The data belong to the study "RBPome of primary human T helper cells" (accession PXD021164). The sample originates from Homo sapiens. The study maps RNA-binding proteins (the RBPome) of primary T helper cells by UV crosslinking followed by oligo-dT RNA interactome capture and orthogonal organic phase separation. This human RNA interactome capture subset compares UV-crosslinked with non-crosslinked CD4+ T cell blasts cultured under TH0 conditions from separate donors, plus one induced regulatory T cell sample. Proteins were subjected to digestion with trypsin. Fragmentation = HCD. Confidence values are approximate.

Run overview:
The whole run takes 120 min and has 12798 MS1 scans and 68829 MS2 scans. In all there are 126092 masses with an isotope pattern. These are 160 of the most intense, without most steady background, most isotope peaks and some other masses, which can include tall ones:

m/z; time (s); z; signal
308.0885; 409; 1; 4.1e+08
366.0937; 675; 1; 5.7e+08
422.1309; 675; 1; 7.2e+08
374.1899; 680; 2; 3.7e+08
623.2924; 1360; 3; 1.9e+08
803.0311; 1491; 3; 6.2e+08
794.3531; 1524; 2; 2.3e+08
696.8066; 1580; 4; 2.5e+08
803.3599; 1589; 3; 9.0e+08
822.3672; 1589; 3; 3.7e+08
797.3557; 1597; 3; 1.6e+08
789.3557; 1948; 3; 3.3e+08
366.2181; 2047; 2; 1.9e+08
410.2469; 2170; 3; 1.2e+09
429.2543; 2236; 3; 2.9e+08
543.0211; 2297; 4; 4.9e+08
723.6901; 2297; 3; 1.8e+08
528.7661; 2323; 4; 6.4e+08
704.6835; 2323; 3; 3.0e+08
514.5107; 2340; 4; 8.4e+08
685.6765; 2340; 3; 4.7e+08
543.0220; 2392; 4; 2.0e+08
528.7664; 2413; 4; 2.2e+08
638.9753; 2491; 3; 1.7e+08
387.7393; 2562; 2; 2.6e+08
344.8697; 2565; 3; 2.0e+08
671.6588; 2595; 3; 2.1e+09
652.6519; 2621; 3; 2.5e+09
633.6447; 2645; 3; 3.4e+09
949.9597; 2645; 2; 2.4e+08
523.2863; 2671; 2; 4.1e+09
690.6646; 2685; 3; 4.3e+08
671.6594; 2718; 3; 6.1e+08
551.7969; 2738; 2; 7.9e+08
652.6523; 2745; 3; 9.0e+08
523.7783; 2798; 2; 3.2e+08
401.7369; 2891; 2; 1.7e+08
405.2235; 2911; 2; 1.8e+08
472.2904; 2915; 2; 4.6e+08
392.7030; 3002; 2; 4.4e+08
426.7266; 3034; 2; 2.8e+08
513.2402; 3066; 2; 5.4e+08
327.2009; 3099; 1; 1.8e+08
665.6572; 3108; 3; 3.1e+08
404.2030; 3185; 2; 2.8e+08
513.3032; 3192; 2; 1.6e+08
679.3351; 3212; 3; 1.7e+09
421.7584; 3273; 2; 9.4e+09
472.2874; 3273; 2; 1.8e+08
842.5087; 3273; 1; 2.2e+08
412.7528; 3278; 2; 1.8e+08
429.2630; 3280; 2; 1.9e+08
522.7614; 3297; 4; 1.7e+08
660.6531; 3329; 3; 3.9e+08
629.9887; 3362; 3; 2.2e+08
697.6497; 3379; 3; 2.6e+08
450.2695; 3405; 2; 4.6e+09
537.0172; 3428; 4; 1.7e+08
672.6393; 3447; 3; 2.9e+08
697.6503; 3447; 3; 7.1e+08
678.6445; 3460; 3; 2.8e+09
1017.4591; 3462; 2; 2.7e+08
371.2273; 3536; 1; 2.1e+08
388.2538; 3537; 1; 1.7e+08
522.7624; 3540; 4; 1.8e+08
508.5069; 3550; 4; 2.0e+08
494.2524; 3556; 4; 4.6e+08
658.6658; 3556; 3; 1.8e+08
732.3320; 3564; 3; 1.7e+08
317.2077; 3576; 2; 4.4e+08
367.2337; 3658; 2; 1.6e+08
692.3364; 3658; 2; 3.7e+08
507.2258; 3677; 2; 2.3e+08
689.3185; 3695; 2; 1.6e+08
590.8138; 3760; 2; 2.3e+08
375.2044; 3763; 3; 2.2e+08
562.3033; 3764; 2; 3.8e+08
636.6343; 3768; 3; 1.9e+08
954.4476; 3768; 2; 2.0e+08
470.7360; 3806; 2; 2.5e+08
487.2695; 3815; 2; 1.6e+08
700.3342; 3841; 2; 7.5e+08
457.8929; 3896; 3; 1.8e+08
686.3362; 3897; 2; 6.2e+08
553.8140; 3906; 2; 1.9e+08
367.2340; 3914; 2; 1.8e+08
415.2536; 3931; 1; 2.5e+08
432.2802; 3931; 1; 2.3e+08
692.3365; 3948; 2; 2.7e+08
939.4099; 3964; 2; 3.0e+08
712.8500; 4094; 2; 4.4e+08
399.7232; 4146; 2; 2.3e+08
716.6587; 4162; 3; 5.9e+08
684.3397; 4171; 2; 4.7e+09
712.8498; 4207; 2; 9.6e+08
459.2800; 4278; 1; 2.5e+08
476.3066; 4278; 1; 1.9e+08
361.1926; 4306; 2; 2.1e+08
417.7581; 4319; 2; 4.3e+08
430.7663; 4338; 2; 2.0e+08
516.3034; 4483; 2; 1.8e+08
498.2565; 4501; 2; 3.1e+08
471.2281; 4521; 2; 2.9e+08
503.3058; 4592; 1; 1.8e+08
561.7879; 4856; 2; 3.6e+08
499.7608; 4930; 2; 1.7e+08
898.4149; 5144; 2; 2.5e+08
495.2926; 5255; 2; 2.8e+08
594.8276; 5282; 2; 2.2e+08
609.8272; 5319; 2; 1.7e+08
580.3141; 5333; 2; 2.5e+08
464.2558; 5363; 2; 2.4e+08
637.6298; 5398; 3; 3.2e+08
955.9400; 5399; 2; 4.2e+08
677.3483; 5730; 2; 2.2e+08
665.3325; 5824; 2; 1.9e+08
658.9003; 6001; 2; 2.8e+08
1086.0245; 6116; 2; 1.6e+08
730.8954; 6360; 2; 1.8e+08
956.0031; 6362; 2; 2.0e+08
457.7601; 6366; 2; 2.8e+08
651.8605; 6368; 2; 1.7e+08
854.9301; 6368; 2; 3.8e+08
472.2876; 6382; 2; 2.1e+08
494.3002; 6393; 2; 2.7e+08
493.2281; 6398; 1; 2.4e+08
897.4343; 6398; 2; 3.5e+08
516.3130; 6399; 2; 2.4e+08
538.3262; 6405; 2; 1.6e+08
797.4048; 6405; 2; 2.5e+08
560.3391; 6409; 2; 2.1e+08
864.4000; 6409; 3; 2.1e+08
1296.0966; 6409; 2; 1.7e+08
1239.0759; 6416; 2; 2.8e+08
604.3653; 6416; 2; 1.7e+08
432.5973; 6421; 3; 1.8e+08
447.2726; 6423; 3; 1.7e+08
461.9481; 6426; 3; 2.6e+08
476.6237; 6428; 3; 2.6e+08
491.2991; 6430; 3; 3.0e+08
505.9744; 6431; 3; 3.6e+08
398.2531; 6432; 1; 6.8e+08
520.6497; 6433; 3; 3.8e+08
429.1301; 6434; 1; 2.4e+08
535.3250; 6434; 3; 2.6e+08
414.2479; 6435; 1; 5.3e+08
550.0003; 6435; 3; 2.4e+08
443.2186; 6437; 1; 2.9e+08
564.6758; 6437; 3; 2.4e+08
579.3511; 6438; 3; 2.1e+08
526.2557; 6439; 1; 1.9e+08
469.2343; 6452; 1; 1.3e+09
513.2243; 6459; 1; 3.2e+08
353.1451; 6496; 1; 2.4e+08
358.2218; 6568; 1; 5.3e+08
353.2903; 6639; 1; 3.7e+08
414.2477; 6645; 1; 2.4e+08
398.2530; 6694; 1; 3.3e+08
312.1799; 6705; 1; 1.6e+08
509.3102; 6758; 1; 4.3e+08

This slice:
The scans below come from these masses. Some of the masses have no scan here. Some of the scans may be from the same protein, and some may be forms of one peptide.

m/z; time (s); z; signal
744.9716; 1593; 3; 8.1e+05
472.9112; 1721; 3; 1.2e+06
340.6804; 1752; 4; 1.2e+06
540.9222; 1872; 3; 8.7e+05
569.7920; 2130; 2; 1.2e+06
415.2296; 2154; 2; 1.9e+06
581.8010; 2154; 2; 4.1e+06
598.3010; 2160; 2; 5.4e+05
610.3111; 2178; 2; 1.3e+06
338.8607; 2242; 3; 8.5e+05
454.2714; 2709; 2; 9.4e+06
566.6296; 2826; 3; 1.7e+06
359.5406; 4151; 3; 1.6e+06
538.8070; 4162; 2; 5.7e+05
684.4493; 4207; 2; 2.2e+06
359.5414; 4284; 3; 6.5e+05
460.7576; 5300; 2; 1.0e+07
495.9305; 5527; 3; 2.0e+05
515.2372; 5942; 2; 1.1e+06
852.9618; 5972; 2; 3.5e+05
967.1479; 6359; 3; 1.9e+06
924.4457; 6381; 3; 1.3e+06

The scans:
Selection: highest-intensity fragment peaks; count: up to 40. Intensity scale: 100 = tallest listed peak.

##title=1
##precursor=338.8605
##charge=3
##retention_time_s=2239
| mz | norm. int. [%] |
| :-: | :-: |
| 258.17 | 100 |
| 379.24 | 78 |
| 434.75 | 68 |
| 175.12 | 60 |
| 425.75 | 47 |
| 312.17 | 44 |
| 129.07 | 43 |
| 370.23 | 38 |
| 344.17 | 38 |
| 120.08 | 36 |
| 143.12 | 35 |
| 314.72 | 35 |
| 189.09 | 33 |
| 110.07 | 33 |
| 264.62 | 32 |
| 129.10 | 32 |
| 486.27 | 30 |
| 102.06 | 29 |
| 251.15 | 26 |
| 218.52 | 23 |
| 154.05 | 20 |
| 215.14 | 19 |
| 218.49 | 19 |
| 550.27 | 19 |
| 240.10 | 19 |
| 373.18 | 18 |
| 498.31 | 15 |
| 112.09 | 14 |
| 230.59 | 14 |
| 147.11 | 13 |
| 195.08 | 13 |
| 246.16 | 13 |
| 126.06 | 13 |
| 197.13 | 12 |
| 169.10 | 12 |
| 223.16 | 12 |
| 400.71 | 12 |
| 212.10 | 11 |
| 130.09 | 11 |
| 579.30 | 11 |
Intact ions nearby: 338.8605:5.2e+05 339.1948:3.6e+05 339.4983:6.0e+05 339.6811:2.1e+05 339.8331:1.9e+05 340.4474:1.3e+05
What each peak is: 175.12 y(1) +R, 258.17 y(4)^2 +ALR, 314.72 y(5)^2 +I, 379.24 y(6)^2 +E, 498.31 y(4)-NH3, 370.23 y(6)-H2O^2, 434.75 y(7)-NH3^2, 240.10 b(2)-H2O, 102.06 a(1), 112.09 imm(R-NH3)
Proposed peptide: EQEIALRR
P(correct): 98%
Source protein: GRB10-interacting GYF protein 2 (GIGYF2, Q6Y7W6)

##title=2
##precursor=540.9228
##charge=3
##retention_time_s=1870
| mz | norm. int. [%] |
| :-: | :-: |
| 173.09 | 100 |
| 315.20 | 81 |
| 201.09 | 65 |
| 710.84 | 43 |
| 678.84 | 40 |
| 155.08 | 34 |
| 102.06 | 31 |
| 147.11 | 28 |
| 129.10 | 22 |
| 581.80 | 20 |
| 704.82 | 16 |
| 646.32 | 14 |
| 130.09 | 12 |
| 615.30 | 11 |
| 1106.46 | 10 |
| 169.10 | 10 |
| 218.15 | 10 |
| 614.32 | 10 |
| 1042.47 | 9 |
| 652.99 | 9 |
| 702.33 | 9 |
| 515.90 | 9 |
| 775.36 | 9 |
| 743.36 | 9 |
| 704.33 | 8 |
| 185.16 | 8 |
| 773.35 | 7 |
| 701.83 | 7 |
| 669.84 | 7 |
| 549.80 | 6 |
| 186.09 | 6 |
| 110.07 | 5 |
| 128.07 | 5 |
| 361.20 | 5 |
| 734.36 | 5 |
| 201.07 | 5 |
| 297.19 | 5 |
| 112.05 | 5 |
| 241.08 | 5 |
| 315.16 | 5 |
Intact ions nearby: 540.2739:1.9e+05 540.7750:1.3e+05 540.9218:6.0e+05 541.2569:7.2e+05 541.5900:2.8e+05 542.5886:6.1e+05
What each peak is: 147.11 y(1) +K, 218.15 y(2) +A, 315.20 y(3) +P, 581.80 y(10)^2, 646.32 y(11)^2 +E, 710.84 y(12)^2 +E, 775.36 y(13)^2 +E, 201.09 b(2) +AE, 129.10 y(1)-H2O, 130.09 y(1)-NH3, 297.19 y(3)-H2O, 549.80 y(10)-CH4SO^2, 614.32 y(11)-CH4SO^2, 678.84 y(12)-CH4SO^2, 701.83 y(12)-H2O^2, 702.33 y(12)-NH3^2, 743.36 y(13)-CH4SO^2, 173.09 a(2), 169.10 PA internal, 102.06 imm(E)
Proposed peptide: AEEETRM(ox)ENSLPAK
P(correct): 99%
Source protein: GRB10-interacting GYF protein 2 (GIGYF2, Q6Y7W6)

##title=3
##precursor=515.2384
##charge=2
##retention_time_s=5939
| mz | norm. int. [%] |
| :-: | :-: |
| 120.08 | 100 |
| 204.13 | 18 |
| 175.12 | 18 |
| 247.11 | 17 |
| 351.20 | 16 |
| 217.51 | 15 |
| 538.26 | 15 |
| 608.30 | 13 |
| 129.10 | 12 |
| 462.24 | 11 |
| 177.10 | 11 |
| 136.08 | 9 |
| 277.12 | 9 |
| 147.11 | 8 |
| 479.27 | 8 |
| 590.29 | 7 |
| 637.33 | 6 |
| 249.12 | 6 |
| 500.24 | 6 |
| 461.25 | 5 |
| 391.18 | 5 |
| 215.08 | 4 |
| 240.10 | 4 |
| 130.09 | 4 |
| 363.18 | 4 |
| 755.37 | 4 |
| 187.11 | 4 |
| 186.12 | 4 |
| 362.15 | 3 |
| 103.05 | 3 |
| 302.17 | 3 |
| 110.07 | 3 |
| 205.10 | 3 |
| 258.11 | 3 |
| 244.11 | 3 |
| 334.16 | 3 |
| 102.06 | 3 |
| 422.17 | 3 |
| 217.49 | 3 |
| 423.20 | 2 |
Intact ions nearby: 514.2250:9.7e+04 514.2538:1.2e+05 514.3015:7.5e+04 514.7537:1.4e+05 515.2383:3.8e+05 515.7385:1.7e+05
What each peak is: 147.11 y(1) +K, 204.13 y(2) +G, 351.20 y(3) +F, 479.27 y(4) +Q, 608.30 y(5) +E, 755.37 y(6) +F, 422.17 b(3) +(pyro)-QYF, 129.10 y(1)-H2O, 130.09 y(1)-NH3, 186.12 y(2)-H2O, 187.11 y(2)-NH3, 461.25 y(4)-H2O, 462.24 y(4)-NH3, 590.29 y(5)-H2O, 247.11 a(2), 177.10 FG-CO internal, 205.10 FG internal, 240.10 EQ-H2O internal, 249.12 FE-CO internal, 258.11 EQ internal, 277.12 FE internal, 102.06 imm(E), 120.08 imm(F), 136.08 imm(Y)
Proposed peptide: (pyro)-QYFEQFGK
P(correct): 99%
Source protein: RNA-binding protein Musashi homolog 2 (MSI2, Q96DH6) (or a close relative)

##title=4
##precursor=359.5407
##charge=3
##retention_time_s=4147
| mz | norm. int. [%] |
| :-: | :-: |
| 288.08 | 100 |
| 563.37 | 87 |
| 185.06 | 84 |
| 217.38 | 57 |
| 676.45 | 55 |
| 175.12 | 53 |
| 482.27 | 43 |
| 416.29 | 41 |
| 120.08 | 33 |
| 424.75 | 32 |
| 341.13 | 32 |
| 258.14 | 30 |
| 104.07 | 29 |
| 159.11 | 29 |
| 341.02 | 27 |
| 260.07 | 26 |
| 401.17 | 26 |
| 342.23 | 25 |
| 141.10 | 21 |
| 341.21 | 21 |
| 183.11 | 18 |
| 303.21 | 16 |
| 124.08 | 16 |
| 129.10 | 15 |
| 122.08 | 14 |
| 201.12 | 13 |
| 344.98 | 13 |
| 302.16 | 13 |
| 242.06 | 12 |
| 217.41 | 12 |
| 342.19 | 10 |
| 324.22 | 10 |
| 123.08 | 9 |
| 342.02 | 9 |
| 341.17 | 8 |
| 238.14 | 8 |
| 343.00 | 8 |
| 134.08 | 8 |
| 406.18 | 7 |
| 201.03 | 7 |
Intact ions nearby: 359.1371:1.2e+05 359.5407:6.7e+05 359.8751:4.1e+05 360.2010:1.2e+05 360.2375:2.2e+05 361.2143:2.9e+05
What each peak is: 175.12 y(1) +R, 303.21 y(2) +K, 416.29 y(3) +L, 563.37 y(4) +F, 676.45 y(5) +L, 424.75 y(6)^2 +D(cam), 482.27 y(7)^2 +D, 401.17 b(3) +LDD(cam), 201.12 a(2), 120.08 imm(F)
Proposed peptide: LDD(cam)LFLKR
P(correct): 70%
Source protein: Leucine-rich PPR motif-containing protein, mitochondrial (LRPPRC, P42704), if the peptide is right

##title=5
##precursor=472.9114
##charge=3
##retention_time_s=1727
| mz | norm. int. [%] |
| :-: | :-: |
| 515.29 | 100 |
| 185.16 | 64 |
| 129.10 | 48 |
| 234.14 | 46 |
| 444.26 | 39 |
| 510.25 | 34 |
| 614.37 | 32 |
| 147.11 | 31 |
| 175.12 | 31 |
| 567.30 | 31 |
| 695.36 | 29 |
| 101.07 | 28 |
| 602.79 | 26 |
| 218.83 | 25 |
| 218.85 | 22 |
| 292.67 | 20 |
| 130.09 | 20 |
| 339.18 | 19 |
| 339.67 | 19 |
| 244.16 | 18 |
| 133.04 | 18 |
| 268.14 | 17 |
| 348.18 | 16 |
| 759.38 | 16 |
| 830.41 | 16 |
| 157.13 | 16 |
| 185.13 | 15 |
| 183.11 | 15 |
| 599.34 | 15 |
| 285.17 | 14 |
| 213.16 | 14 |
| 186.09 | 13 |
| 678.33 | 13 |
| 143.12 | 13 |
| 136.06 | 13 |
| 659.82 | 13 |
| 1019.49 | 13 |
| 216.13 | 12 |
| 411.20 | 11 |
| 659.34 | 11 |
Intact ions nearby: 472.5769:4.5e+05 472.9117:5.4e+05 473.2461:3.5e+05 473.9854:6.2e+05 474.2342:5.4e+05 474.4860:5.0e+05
What each peak is: 147.11 y(1) +K, 234.14 y(2) +S, 1019.49 y(8), 510.25 y(8)^2, 602.79 y(10)^2 +GQ, 659.34 y(11)^2 +L, 213.16 b(2) +VL, 129.10 y(1)-H2O, 130.09 y(1)-NH3, 216.13 y(2)-H2O, 185.16 a(2), 101.07 imm(Q)
Proposed peptide: VLGQPHH(cam)ELDSK
P(correct): 15%
Competing matches: VLGQPH(cam)HELDSK 15%
Source protein: RNA-binding protein Musashi homolog 2 (MSI2, Q96DH6), if the peptide is right

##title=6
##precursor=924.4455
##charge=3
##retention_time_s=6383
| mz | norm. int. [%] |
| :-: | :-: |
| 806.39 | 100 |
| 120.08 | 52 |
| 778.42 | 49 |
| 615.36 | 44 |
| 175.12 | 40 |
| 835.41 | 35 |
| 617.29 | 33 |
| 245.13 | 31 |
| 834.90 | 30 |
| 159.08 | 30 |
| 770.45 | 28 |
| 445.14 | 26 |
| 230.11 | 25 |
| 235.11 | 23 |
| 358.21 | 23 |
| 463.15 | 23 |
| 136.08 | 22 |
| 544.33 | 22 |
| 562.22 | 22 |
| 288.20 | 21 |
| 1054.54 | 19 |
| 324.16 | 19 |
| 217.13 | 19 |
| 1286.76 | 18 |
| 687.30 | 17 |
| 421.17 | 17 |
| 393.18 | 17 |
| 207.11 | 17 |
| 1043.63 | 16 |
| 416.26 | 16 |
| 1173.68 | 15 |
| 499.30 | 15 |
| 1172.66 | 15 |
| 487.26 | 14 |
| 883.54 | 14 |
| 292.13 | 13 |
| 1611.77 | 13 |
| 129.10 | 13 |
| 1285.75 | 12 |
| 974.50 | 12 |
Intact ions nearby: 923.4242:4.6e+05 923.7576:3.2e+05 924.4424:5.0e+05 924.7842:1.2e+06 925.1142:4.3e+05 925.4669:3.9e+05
What each peak is: none made
Proposed peptide: unknown

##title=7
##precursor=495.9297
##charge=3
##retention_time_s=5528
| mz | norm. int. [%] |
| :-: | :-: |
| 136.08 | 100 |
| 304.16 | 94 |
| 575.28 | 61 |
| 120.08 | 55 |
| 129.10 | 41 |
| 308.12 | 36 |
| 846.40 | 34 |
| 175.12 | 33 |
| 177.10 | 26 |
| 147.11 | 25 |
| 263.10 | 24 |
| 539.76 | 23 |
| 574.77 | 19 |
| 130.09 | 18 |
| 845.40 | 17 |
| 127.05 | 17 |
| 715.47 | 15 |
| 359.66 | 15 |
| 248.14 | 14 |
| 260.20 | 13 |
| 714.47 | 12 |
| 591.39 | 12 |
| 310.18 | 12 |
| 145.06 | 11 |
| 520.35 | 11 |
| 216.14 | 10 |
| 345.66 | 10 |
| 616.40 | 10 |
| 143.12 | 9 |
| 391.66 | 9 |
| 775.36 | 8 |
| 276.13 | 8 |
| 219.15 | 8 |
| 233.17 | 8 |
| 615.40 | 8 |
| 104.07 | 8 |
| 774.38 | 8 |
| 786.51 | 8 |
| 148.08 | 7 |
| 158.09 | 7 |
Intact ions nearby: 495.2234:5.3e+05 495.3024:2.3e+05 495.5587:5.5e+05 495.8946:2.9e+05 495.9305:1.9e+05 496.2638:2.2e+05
What each peak is: 147.11 y(1) +K, 260.20 y(2) +L, 520.35 y(4) +LF, 591.39 y(5) +A, 391.66 b(6)^2, 129.10 y(1)-H2O, 130.09 y(1)-NH3, 120.08 imm(F), 136.08 imm(Y)
Proposed peptide: YGREEM(ox)LALFLK
P(correct): 90%
Source protein: GRB10-interacting GYF protein 2 (GIGYF2, Q6Y7W6)

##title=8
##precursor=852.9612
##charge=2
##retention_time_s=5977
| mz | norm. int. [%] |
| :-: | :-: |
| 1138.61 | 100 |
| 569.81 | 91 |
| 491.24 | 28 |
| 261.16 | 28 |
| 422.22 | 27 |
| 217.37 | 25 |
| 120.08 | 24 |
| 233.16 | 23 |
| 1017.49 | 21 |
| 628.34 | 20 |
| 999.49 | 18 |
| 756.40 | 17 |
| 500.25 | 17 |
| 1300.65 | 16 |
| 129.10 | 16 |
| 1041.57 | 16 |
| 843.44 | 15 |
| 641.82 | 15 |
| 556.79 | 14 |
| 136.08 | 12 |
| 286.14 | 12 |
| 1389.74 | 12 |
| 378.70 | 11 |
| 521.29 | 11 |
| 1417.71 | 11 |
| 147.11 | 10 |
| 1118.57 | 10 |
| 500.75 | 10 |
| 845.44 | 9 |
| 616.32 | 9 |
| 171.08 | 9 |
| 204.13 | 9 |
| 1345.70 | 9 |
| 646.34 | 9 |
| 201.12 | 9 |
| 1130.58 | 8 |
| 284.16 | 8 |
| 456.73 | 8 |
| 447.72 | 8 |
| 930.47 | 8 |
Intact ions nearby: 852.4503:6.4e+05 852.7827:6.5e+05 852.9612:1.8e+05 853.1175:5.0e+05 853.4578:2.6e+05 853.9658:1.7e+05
What each peak is: 147.11 y(1) +K, 646.34 y(5), 1118.57 y(10), 1345.70 y(13) +GGL, 261.16 b(2) +IF, 129.10 y(1)-H2O, 1041.57 b(11)-H2O, 233.16 a(2), 120.08 imm(F)
Proposed peptide: IFVGGLSANTVVE(cam)DVK
P(correct): 20%
Competing matches: IFVGGLSANTVVED(cam)VK 20%
Source protein: RNA-binding protein Musashi homolog 2 (MSI2, Q96DH6), if the peptide is right

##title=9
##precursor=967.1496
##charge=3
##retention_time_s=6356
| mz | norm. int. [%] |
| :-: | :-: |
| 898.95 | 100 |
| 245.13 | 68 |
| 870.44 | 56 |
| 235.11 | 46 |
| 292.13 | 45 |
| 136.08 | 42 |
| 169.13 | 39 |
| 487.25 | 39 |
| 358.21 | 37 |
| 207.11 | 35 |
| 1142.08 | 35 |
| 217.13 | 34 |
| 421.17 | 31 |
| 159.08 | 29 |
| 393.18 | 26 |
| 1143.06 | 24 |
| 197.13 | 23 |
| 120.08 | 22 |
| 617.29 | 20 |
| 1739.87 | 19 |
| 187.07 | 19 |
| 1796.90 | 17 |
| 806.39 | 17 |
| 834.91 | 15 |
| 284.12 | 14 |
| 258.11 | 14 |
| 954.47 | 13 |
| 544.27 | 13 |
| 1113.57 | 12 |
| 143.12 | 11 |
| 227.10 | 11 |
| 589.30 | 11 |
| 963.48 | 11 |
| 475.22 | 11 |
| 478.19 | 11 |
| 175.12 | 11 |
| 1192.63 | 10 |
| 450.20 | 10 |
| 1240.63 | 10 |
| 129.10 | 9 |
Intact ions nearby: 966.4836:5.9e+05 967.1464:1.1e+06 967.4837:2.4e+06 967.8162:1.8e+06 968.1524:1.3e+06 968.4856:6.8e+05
What each peak is: 1739.87 y(14), 870.44 y(14)^2, 963.48 y(15)^2 +E(cam), 1142.08 y(18)^2 +PFI, 235.11 b(2) +YA, 292.13 b(3) +G, 421.17 b(4) +E, 617.29 b(6) +PV, 129.10 y(1)-H2O, 954.47 y(15)-H2O^2, 207.11 a(2), 393.18 a(4), 589.30 a(6), 258.11 AGE internal, 284.12 GEP internal, 358.21 PFI internal, 120.08 imm(F), 136.08 imm(Y)
Proposed peptide: YAGEPVPFIE(cam)PPESFEFYAQQLRK
P(correct): 15%
Competing matches: YAGEPVPFIEPPESFE(cam)FYAQQLRK 10%; YAGEPVPFIEPPE(cam)SFEFYAQQLRK 10%
Source protein: Leucine-rich PPR motif-containing protein, mitochondrial (LRPPRC, P42704), if the peptide is right

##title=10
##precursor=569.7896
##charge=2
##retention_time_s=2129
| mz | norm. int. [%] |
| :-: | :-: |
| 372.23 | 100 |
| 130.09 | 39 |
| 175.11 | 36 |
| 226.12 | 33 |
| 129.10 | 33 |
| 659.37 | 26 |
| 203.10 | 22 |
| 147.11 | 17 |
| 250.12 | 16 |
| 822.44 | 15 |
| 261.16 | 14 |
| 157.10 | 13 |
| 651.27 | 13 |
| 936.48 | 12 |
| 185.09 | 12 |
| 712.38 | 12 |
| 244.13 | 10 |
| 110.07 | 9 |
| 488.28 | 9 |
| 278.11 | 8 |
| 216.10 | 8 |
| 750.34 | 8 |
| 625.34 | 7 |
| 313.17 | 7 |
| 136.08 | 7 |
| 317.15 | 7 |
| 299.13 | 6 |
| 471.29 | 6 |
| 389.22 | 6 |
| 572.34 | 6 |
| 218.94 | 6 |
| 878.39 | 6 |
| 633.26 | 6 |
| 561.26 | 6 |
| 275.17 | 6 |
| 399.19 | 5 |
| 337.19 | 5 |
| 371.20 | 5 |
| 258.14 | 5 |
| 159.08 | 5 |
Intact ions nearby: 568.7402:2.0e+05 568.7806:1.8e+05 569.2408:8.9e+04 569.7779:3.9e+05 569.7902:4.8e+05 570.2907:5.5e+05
What each peak is: 147.11 y(1) +K, 275.17 y(2) +Q, 372.23 y(3) +P, 471.29 y(4) +V, 572.34 y(5) +T, 659.37 y(6) +S, 822.44 y(7) +Y, 936.48 y(8) +N, 203.10 b(2) +TT, 317.15 b(3) +N, 129.10 y(1)-H2O, 130.09 y(1)-NH3, 258.14 y(2)-NH3, 185.09 b(2)-H2O, 299.13 b(3)-H2O, 651.27 b(6)-NH3, 750.34 b(7)-NH3, 175.11 a(2), 216.10 TN internal, 226.12 PQ internal, 250.12 NY-CO internal, 278.11 NY internal, 136.08 imm(Y)
Proposed peptide: TTNYSTVPQK
P(correct): 99%
Source protein: Zinc finger CCCH domain-containing protein 14 (ZC3H14, Q6PJT7)

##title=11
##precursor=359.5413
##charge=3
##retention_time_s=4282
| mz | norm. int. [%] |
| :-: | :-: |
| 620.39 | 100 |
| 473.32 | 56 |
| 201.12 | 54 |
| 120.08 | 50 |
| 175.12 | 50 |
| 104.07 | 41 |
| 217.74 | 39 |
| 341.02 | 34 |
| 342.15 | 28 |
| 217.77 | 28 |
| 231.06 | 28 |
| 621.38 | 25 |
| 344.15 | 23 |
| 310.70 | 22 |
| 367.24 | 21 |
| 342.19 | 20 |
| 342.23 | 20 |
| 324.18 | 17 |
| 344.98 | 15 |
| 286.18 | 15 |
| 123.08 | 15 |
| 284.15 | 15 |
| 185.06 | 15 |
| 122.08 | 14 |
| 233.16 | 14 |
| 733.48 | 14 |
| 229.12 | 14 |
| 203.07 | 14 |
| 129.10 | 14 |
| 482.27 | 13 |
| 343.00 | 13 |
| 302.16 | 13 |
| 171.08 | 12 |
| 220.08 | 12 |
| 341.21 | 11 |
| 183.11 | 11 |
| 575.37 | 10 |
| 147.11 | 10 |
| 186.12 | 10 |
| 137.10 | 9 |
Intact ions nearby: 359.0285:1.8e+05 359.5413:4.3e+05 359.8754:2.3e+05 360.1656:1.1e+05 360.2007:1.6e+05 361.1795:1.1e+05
What each peak is: 175.12 y(1) +R, 473.32 y(3) +LK(cam), 620.39 y(4) +F, 310.70 y(4)^2, 733.48 y(5) +L, 367.24 y(5)^2, 482.27 y(7)^2 +DD, 229.12 b(2) +LD, 344.15 b(3) +D, 342.23 y(2)-H2O, 201.12 a(2), 203.07 DD-CO internal, 231.06 DD internal, 120.08 imm(F)
Proposed peptide: LDDLFLK(cam)R
P(correct): 70%
Source protein: Leucine-rich PPR motif-containing protein, mitochondrial (LRPPRC, P42704), if the peptide is right

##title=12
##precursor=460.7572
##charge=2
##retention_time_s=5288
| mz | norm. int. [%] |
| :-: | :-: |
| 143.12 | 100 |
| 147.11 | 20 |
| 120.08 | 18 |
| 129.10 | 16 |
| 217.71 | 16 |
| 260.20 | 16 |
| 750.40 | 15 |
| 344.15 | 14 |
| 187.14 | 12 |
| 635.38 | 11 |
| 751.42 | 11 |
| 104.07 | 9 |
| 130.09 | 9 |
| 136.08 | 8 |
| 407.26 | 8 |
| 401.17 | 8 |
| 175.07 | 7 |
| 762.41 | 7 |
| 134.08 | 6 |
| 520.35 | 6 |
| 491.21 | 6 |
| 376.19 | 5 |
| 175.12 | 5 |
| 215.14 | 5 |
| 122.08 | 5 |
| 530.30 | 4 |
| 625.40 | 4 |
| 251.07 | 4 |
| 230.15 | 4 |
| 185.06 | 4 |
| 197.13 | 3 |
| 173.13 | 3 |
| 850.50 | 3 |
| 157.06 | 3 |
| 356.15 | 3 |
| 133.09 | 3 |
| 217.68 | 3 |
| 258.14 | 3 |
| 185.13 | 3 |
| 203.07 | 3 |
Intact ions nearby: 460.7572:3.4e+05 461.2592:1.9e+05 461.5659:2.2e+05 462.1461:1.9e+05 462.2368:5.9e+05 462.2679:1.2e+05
What each peak is: 147.11 y(1) +K, 260.20 y(2) +L, 407.26 y(3) +F, 520.35 y(4) +L, 635.38 y(5) +D, 750.40 y(6) +D, 401.17 b(3) +(cam)-LDD, 129.10 y(1)-H2O, 130.09 y(1)-NH3, 143.12 a(1), 258.14 a(2), 344.15 DDL internal, 376.19 DLF internal, 491.21 DDLF internal, 120.08 imm(F)
Proposed peptide: (cam)-LDDLFLK
P(correct): 90%
Source protein: Leucine-rich PPR motif-containing protein, mitochondrial (LRPPRC, P42704)

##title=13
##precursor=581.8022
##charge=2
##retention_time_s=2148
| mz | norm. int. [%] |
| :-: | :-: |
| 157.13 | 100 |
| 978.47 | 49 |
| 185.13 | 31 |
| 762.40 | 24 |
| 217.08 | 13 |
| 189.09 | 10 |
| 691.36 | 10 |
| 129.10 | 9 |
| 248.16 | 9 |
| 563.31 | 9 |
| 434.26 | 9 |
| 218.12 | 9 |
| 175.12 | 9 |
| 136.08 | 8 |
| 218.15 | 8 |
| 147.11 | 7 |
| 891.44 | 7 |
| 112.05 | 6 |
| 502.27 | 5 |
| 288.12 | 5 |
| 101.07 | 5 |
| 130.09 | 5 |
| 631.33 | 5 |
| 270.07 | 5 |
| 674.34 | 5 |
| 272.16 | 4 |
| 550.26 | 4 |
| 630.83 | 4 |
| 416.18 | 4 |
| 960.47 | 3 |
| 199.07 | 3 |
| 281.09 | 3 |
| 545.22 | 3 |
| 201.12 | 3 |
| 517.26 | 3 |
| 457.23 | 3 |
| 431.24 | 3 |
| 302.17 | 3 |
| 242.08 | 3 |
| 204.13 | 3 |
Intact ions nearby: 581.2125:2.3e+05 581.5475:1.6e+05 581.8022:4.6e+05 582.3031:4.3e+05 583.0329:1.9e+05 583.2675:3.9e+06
What each peak is: 147.11 y(1) +K, 248.16 y(2) +T, 434.26 y(4) +SV, 563.31 y(5) +E, 691.36 y(6) +Q, 762.40 y(7) +A, 891.44 y(8) +E, 978.47 y(9) +S, 185.13 b(2) +AI, 272.16 b(3) +S, 129.10 y(1)-H2O, 130.09 y(1)-NH3, 674.34 y(6)-NH3, 960.47 y(9)-H2O, 157.13 a(2), 189.09 SE-CO internal, 199.07 SE-H2O internal, 201.12 IS internal, 217.08 SE internal, 288.12 SEA internal, 416.18 SEAQ internal, 101.07 imm(Q)
Proposed peptide: AISEAQESVTK
P(correct): 99%
Source protein: Zinc finger CCCH domain-containing protein 14 (ZC3H14, Q6PJT7)

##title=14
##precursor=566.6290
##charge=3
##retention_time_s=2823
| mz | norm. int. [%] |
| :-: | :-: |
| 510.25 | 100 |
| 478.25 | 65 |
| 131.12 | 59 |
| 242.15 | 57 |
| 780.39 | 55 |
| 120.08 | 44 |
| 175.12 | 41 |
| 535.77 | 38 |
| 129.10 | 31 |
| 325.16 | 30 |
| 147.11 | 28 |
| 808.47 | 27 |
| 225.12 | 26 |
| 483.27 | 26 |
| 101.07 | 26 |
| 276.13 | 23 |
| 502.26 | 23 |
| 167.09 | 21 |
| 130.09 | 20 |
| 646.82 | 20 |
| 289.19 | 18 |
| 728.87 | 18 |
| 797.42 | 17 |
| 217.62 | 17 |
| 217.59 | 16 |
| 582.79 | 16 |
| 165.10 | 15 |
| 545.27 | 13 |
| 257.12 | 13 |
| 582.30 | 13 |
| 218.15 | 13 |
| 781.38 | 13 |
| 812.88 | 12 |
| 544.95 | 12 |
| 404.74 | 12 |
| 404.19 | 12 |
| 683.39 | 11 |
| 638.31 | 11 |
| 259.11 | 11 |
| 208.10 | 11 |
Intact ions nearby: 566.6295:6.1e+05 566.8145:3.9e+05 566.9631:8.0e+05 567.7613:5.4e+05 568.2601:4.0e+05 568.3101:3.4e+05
What each peak is: 147.11 y(1) +K, 218.15 y(2) +A, 289.19 y(3) +A, 483.27 y(4) +H(cam), 683.39 y(6) +SI, 797.42 y(7) +N, 728.87 y(12)^2, 242.15 b(2) +LQ, 129.10 y(1)-H2O, 130.09 y(1)-NH3, 582.30 y(10)-H2O^2, 582.79 y(10)-NH3^2, 646.82 y(11)-NH3^2, 225.12 b(2)-NH3, 404.19 QFQ internal, 101.07 imm(Q), 120.08 imm(F)
Proposed peptide: LQFQQQQNSIH(cam)AAK
P(correct): 90%
Source protein: Zinc finger CCCH domain-containing protein 14 (ZC3H14, Q6PJT7)

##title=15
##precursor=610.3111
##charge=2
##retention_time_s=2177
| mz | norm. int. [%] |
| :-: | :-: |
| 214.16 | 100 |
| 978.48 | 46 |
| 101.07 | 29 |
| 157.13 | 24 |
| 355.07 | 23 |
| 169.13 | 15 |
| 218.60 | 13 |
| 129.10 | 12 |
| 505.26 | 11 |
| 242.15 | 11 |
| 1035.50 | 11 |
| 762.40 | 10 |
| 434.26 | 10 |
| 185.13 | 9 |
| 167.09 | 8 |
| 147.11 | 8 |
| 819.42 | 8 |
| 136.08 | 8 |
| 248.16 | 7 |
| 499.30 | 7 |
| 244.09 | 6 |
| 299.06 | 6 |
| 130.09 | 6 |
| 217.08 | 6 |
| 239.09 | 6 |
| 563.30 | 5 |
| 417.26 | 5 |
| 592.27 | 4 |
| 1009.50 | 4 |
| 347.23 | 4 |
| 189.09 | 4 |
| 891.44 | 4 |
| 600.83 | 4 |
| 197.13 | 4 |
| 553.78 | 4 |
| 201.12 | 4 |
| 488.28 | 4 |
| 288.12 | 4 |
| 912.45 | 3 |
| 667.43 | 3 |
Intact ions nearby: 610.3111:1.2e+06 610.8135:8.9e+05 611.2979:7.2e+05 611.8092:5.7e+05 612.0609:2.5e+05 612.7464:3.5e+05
Compared with scan 13, this peptide measures about 57.02 Da heavier. Shared peaks include that scan's y(1), y(2), y(4), y(5), y(7), y(8) and y(9). Shifted by that mass: that scan's b(2) to 242.15.
What each peak is: 147.11 y(1) +K, 248.16 y(2) +T, 347.23 y(3) +V, 434.26 y(4) +S, 563.30 y(5) +E, 762.40 y(7) +AQ, 891.44 y(8) +E, 978.48 y(9) +S, 242.15 b(2) +(cam)-AI, 129.10 y(1)-H2O, 130.09 y(1)-NH3, 101.07 a(1), 214.16 a(2), 189.09 SE-CO internal, 201.12 IS internal, 217.08 SE internal, 288.12 SEA internal
Proposed peptide: (cam)-AISEAQESVTK
P(correct): 70%
Source protein: Zinc finger CCCH domain-containing protein 14 (ZC3H14, Q6PJT7), if the peptide is right

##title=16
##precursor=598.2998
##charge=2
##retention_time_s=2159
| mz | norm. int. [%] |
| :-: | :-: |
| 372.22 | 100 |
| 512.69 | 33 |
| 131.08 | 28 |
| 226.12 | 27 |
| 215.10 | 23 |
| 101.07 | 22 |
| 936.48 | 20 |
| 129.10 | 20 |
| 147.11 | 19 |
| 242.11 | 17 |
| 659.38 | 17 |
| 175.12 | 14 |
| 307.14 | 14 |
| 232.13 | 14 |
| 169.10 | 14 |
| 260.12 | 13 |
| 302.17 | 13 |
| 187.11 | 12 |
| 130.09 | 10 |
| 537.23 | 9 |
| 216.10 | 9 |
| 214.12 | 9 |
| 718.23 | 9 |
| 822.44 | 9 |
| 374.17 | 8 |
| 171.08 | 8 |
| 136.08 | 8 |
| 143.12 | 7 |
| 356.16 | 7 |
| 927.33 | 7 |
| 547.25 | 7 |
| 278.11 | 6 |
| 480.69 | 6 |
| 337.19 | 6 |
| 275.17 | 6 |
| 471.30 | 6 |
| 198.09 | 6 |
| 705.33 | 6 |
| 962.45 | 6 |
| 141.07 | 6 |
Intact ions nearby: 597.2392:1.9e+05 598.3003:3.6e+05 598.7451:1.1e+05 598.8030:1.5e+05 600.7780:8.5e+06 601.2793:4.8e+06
Compared with scan 10, the neutral mass is about 57.02 Da heavier. Shared peaks include scan 10's y(1), y(2), y(3), y(4), y(6), y(7) and y(8). Moved by the same mass: scan 10's b(2) to 260.12, b(3) to 374.17.
What each peak is: 147.11 y(1) +K, 275.17 y(2) +Q, 372.22 y(3) +P, 471.30 y(4) +V, 659.38 y(6) +ST, 822.44 y(7) +Y, 936.48 y(8) +N, 260.12 b(2) +(cam)-TT, 374.17 b(3) +N, 537.23 b(4) +Y, 129.10 y(1)-H2O, 130.09 y(1)-NH3, 242.11 b(2)-H2O, 356.16 b(3)-H2O, 131.08 a(1), 232.13 a(2), 198.09 TN-H2O internal, 216.10 TN internal, 226.12 PQ internal, 278.11 NY internal, 101.07 imm(Q), 136.08 imm(Y)
Proposed peptide: (cam)-TTNYSTVPQK
P(correct): 70%
Source protein: Zinc finger CCCH domain-containing protein 14 (ZC3H14, Q6PJT7), if the peptide is right

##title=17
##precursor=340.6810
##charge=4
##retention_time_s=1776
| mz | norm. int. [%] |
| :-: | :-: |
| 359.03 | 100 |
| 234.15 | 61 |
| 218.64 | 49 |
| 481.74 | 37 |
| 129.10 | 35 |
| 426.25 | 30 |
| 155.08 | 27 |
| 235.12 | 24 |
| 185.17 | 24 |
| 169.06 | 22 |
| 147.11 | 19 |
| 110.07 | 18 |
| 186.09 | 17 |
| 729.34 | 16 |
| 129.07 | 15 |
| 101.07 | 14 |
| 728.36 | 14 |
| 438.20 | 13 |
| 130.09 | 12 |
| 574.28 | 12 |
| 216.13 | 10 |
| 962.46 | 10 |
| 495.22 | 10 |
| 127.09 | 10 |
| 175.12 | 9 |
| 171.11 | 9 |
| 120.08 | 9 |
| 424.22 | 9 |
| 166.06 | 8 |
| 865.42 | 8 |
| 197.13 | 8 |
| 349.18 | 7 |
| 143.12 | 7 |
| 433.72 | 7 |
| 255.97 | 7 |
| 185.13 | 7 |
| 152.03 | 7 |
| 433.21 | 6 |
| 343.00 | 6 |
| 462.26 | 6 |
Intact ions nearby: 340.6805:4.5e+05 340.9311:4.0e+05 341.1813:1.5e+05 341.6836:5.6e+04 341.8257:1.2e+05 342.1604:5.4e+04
What each peak is: 147.11 y(1) +K, 234.15 y(2) +S, 349.18 y(3) +D, 462.26 y(4) +L, 728.36 y(6) +HE, 865.42 y(7) +H, 433.21 y(7)^2, 962.46 y(8) +P, 481.74 y(8)^2, 574.28 y(10)^2 +GQ, 129.10 y(1)-H2O, 130.09 y(1)-NH3, 216.13 y(2)-H2O, 185.17 a(2), 495.22 HELD internal, 729.34 PHHELD internal, 101.07 imm(Q), 110.07 imm(H)
Proposed peptide: VLGQPHHELDSK
P(correct): 99%
Source protein: RNA-binding protein Musashi homolog 2 (MSI2, Q96DH6)

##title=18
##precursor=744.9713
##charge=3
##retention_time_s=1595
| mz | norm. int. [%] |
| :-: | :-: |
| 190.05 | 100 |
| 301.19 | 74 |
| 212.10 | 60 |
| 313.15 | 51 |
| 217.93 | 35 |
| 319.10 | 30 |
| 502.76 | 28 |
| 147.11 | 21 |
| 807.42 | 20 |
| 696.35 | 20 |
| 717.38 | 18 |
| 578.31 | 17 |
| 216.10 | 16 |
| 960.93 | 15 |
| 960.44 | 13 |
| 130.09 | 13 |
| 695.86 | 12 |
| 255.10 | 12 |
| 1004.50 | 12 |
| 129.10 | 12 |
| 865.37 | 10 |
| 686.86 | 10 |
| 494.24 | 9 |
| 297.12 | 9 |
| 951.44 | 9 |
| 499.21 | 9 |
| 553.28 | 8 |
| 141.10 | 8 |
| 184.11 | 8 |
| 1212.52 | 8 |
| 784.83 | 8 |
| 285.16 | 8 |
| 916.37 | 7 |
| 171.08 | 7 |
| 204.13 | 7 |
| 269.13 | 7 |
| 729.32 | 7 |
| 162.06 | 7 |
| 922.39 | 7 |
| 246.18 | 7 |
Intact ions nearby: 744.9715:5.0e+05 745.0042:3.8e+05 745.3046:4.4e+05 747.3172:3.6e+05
What each peak is: 147.11 y(1) +K, 204.13 y(2) +G, 301.19 y(3) +P, 553.28 y(5) +HD, 1212.52 y(12), 729.32 y(15)^2 +GTS, 865.37 y(18)^2 +GSQ, 922.39 y(19)^2 +N, 190.05 b(1) +(ac)-M(ox), 319.10 b(2) +E, 129.10 y(1)-H2O, 130.09 y(1)-NH3, 784.83 y(16)-NH3^2, 255.10 b(2)-CH4SO, 162.06 a(1), 216.10 SQ internal
Proposed peptide: (ac)-M(ox)EANGSQGTSGSANDSQHDPGK
P(correct): 99%
Source protein: RNA-binding protein Musashi homolog 2 (MSI2, Q96DH6)

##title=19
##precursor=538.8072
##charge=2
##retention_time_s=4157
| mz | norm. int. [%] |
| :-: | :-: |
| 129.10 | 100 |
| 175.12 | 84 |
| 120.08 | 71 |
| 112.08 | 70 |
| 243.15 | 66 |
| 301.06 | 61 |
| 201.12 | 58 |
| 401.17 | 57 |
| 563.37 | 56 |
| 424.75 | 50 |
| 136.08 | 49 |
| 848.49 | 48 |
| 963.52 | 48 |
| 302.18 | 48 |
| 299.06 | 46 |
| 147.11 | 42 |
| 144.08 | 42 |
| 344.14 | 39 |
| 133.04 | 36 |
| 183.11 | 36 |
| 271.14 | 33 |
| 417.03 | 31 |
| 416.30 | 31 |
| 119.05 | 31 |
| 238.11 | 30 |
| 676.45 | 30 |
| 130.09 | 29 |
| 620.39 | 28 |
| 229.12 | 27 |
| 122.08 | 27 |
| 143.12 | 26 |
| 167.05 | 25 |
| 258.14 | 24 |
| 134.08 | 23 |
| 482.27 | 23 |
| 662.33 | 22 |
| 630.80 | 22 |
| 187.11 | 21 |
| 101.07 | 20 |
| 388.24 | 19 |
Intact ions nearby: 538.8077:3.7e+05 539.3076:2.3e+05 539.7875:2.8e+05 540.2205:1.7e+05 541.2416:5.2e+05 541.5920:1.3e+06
Compared with scan 12, this peptide measures about 156.10 Da heavier. The peaks in common include scan 12's b(3). Shifted by that mass: scan 12's y(2) to 416.30 (y(3) here), y(3) to 563.37 (y(4) here), y(4) to 676.45 (y(5) here).
What each peak is: 175.12 y(1) +R, 416.30 y(3) +LK, 563.37 y(4) +F, 676.45 y(5) +L, 848.49 y(6) +D(cam), 424.75 y(6)^2, 963.52 y(7) +D, 482.27 y(7)^2, 229.12 b(2) +LD, 401.17 b(3) +D(cam), 201.12 a(2), 120.08 imm(F)
Proposed peptide: LDD(cam)LFLKR
P(correct): 90%
Source protein: Leucine-rich PPR motif-containing protein, mitochondrial (LRPPRC, P42704)

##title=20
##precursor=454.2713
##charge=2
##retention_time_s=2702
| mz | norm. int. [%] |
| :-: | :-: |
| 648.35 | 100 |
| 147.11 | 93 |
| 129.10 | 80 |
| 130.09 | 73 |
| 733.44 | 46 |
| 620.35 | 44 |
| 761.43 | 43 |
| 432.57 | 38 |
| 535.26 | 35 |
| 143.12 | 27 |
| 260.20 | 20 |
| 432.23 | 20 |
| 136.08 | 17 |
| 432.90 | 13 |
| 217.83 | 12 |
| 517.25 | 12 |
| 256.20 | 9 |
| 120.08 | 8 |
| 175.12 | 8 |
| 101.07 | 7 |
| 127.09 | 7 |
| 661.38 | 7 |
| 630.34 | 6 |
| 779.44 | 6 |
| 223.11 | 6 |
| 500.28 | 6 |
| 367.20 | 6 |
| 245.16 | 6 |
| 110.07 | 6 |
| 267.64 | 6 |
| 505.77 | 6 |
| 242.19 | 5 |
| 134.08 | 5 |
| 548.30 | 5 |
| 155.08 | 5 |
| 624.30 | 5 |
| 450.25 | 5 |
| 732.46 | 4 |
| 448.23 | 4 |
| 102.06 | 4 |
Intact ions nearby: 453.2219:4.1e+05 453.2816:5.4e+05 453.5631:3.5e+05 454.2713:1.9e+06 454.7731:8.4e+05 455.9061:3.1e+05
What each peak is: 147.11 y(1) +K, 260.20 y(2) +L, 448.23 b(3) +(cam)-RYA, 535.26 b(4) +S, 648.35 b(5) +L, 761.43 b(6) +L, 129.10 y(1)-H2O, 130.09 y(1)-NH3, 242.19 y(2)-H2O, 517.25 b(4)-H2O, 630.34 b(5)-H2O, 620.35 a(5), 733.44 a(6), 136.08 imm(Y)
Proposed peptide: (cam)-RYASLLK
P(correct): 55%
Source protein: Leucine-rich PPR motif-containing protein, mitochondrial (LRPPRC, P42704), if the peptide is right

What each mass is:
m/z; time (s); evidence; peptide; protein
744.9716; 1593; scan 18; (ac)-M(ox)EANGSQGTSGSANDSQHDPGK; MSI2
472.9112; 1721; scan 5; VLGQPHH(cam)ELDSK (only a guess); MSI2, if the peptide is right
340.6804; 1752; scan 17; VLGQPHHELDSK; MSI2
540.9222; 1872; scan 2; AEEETRM(ox)ENSLPAK; GIGYF2
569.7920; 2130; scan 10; TTNYSTVPQK; ZC3H14
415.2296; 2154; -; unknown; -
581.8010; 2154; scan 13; AISEAQESVTK; ZC3H14
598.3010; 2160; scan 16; (cam)-TTNYSTVPQK (uncertain); ZC3H14, if the peptide is right
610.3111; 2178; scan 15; (cam)-AISEAQESVTK (uncertain); ZC3H14, if the peptide is right
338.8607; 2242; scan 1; EQEIALRR; GIGYF2
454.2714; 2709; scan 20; (cam)-RYASLLK (uncertain); LRPPRC, if the peptide is right
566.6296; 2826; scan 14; LQFQQQQNSIH(cam)AAK; ZC3H14
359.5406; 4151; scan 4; LDD(cam)LFLKR (uncertain); LRPPRC, if the peptide is right
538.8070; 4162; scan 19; LDD(cam)LFLKR; LRPPRC
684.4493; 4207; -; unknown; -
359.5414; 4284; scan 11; LDDLFLK(cam)R (uncertain); LRPPRC, if the peptide is right
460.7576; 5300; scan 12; (cam)-LDDLFLK; LRPPRC
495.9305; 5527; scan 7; YGREEM(ox)LALFLK; GIGYF2
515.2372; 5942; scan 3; (pyro)-QYFEQFGK; MSI2 (or a close relative)
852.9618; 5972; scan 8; IFVGGLSANTVVE(cam)DVK (only a guess); MSI2, if the peptide is right
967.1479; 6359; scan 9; YAGEPVPFIE(cam)PPESFEFYAQQLRK (only a guess); LRPPRC, if the peptide is right
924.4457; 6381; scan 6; unknown; -

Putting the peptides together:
- Scans 1, 2 and 7: 3 peptides of GRB10-interacting GYF protein 2 (GIGYF2, Q6Y7W6). These scans cover residues 43-54, 408-421 and 799-806 of its 1299 residues.
- Scans 3, 17 and 18: 3 peptides of RNA-binding protein Musashi homolog 2 (MSI2, Q96DH6). These scans cover residues 1-22, 78-89 and 128-135 of its 328 residues. 1 of the peptides could also come from a close relative. Scans 5 and 8 may belong here too.
- Scans 10, 13 and 14: 3 peptides of Zinc finger CCCH domain-containing protein 14 (ZC3H14, Q6PJT7). These scans cover residues 232-245 and 358-378 of its 736 residues. Scans 15 and 16 may belong here too.
- Scans 12 and 19: 2 peptides of Leucine-rich PPR motif-containing protein, mitochondrial (LRPPRC, P42704). These scans cover residues 1351-1358 of its 1394 residues. Scans 4, 9, 11 and 20 may belong here too.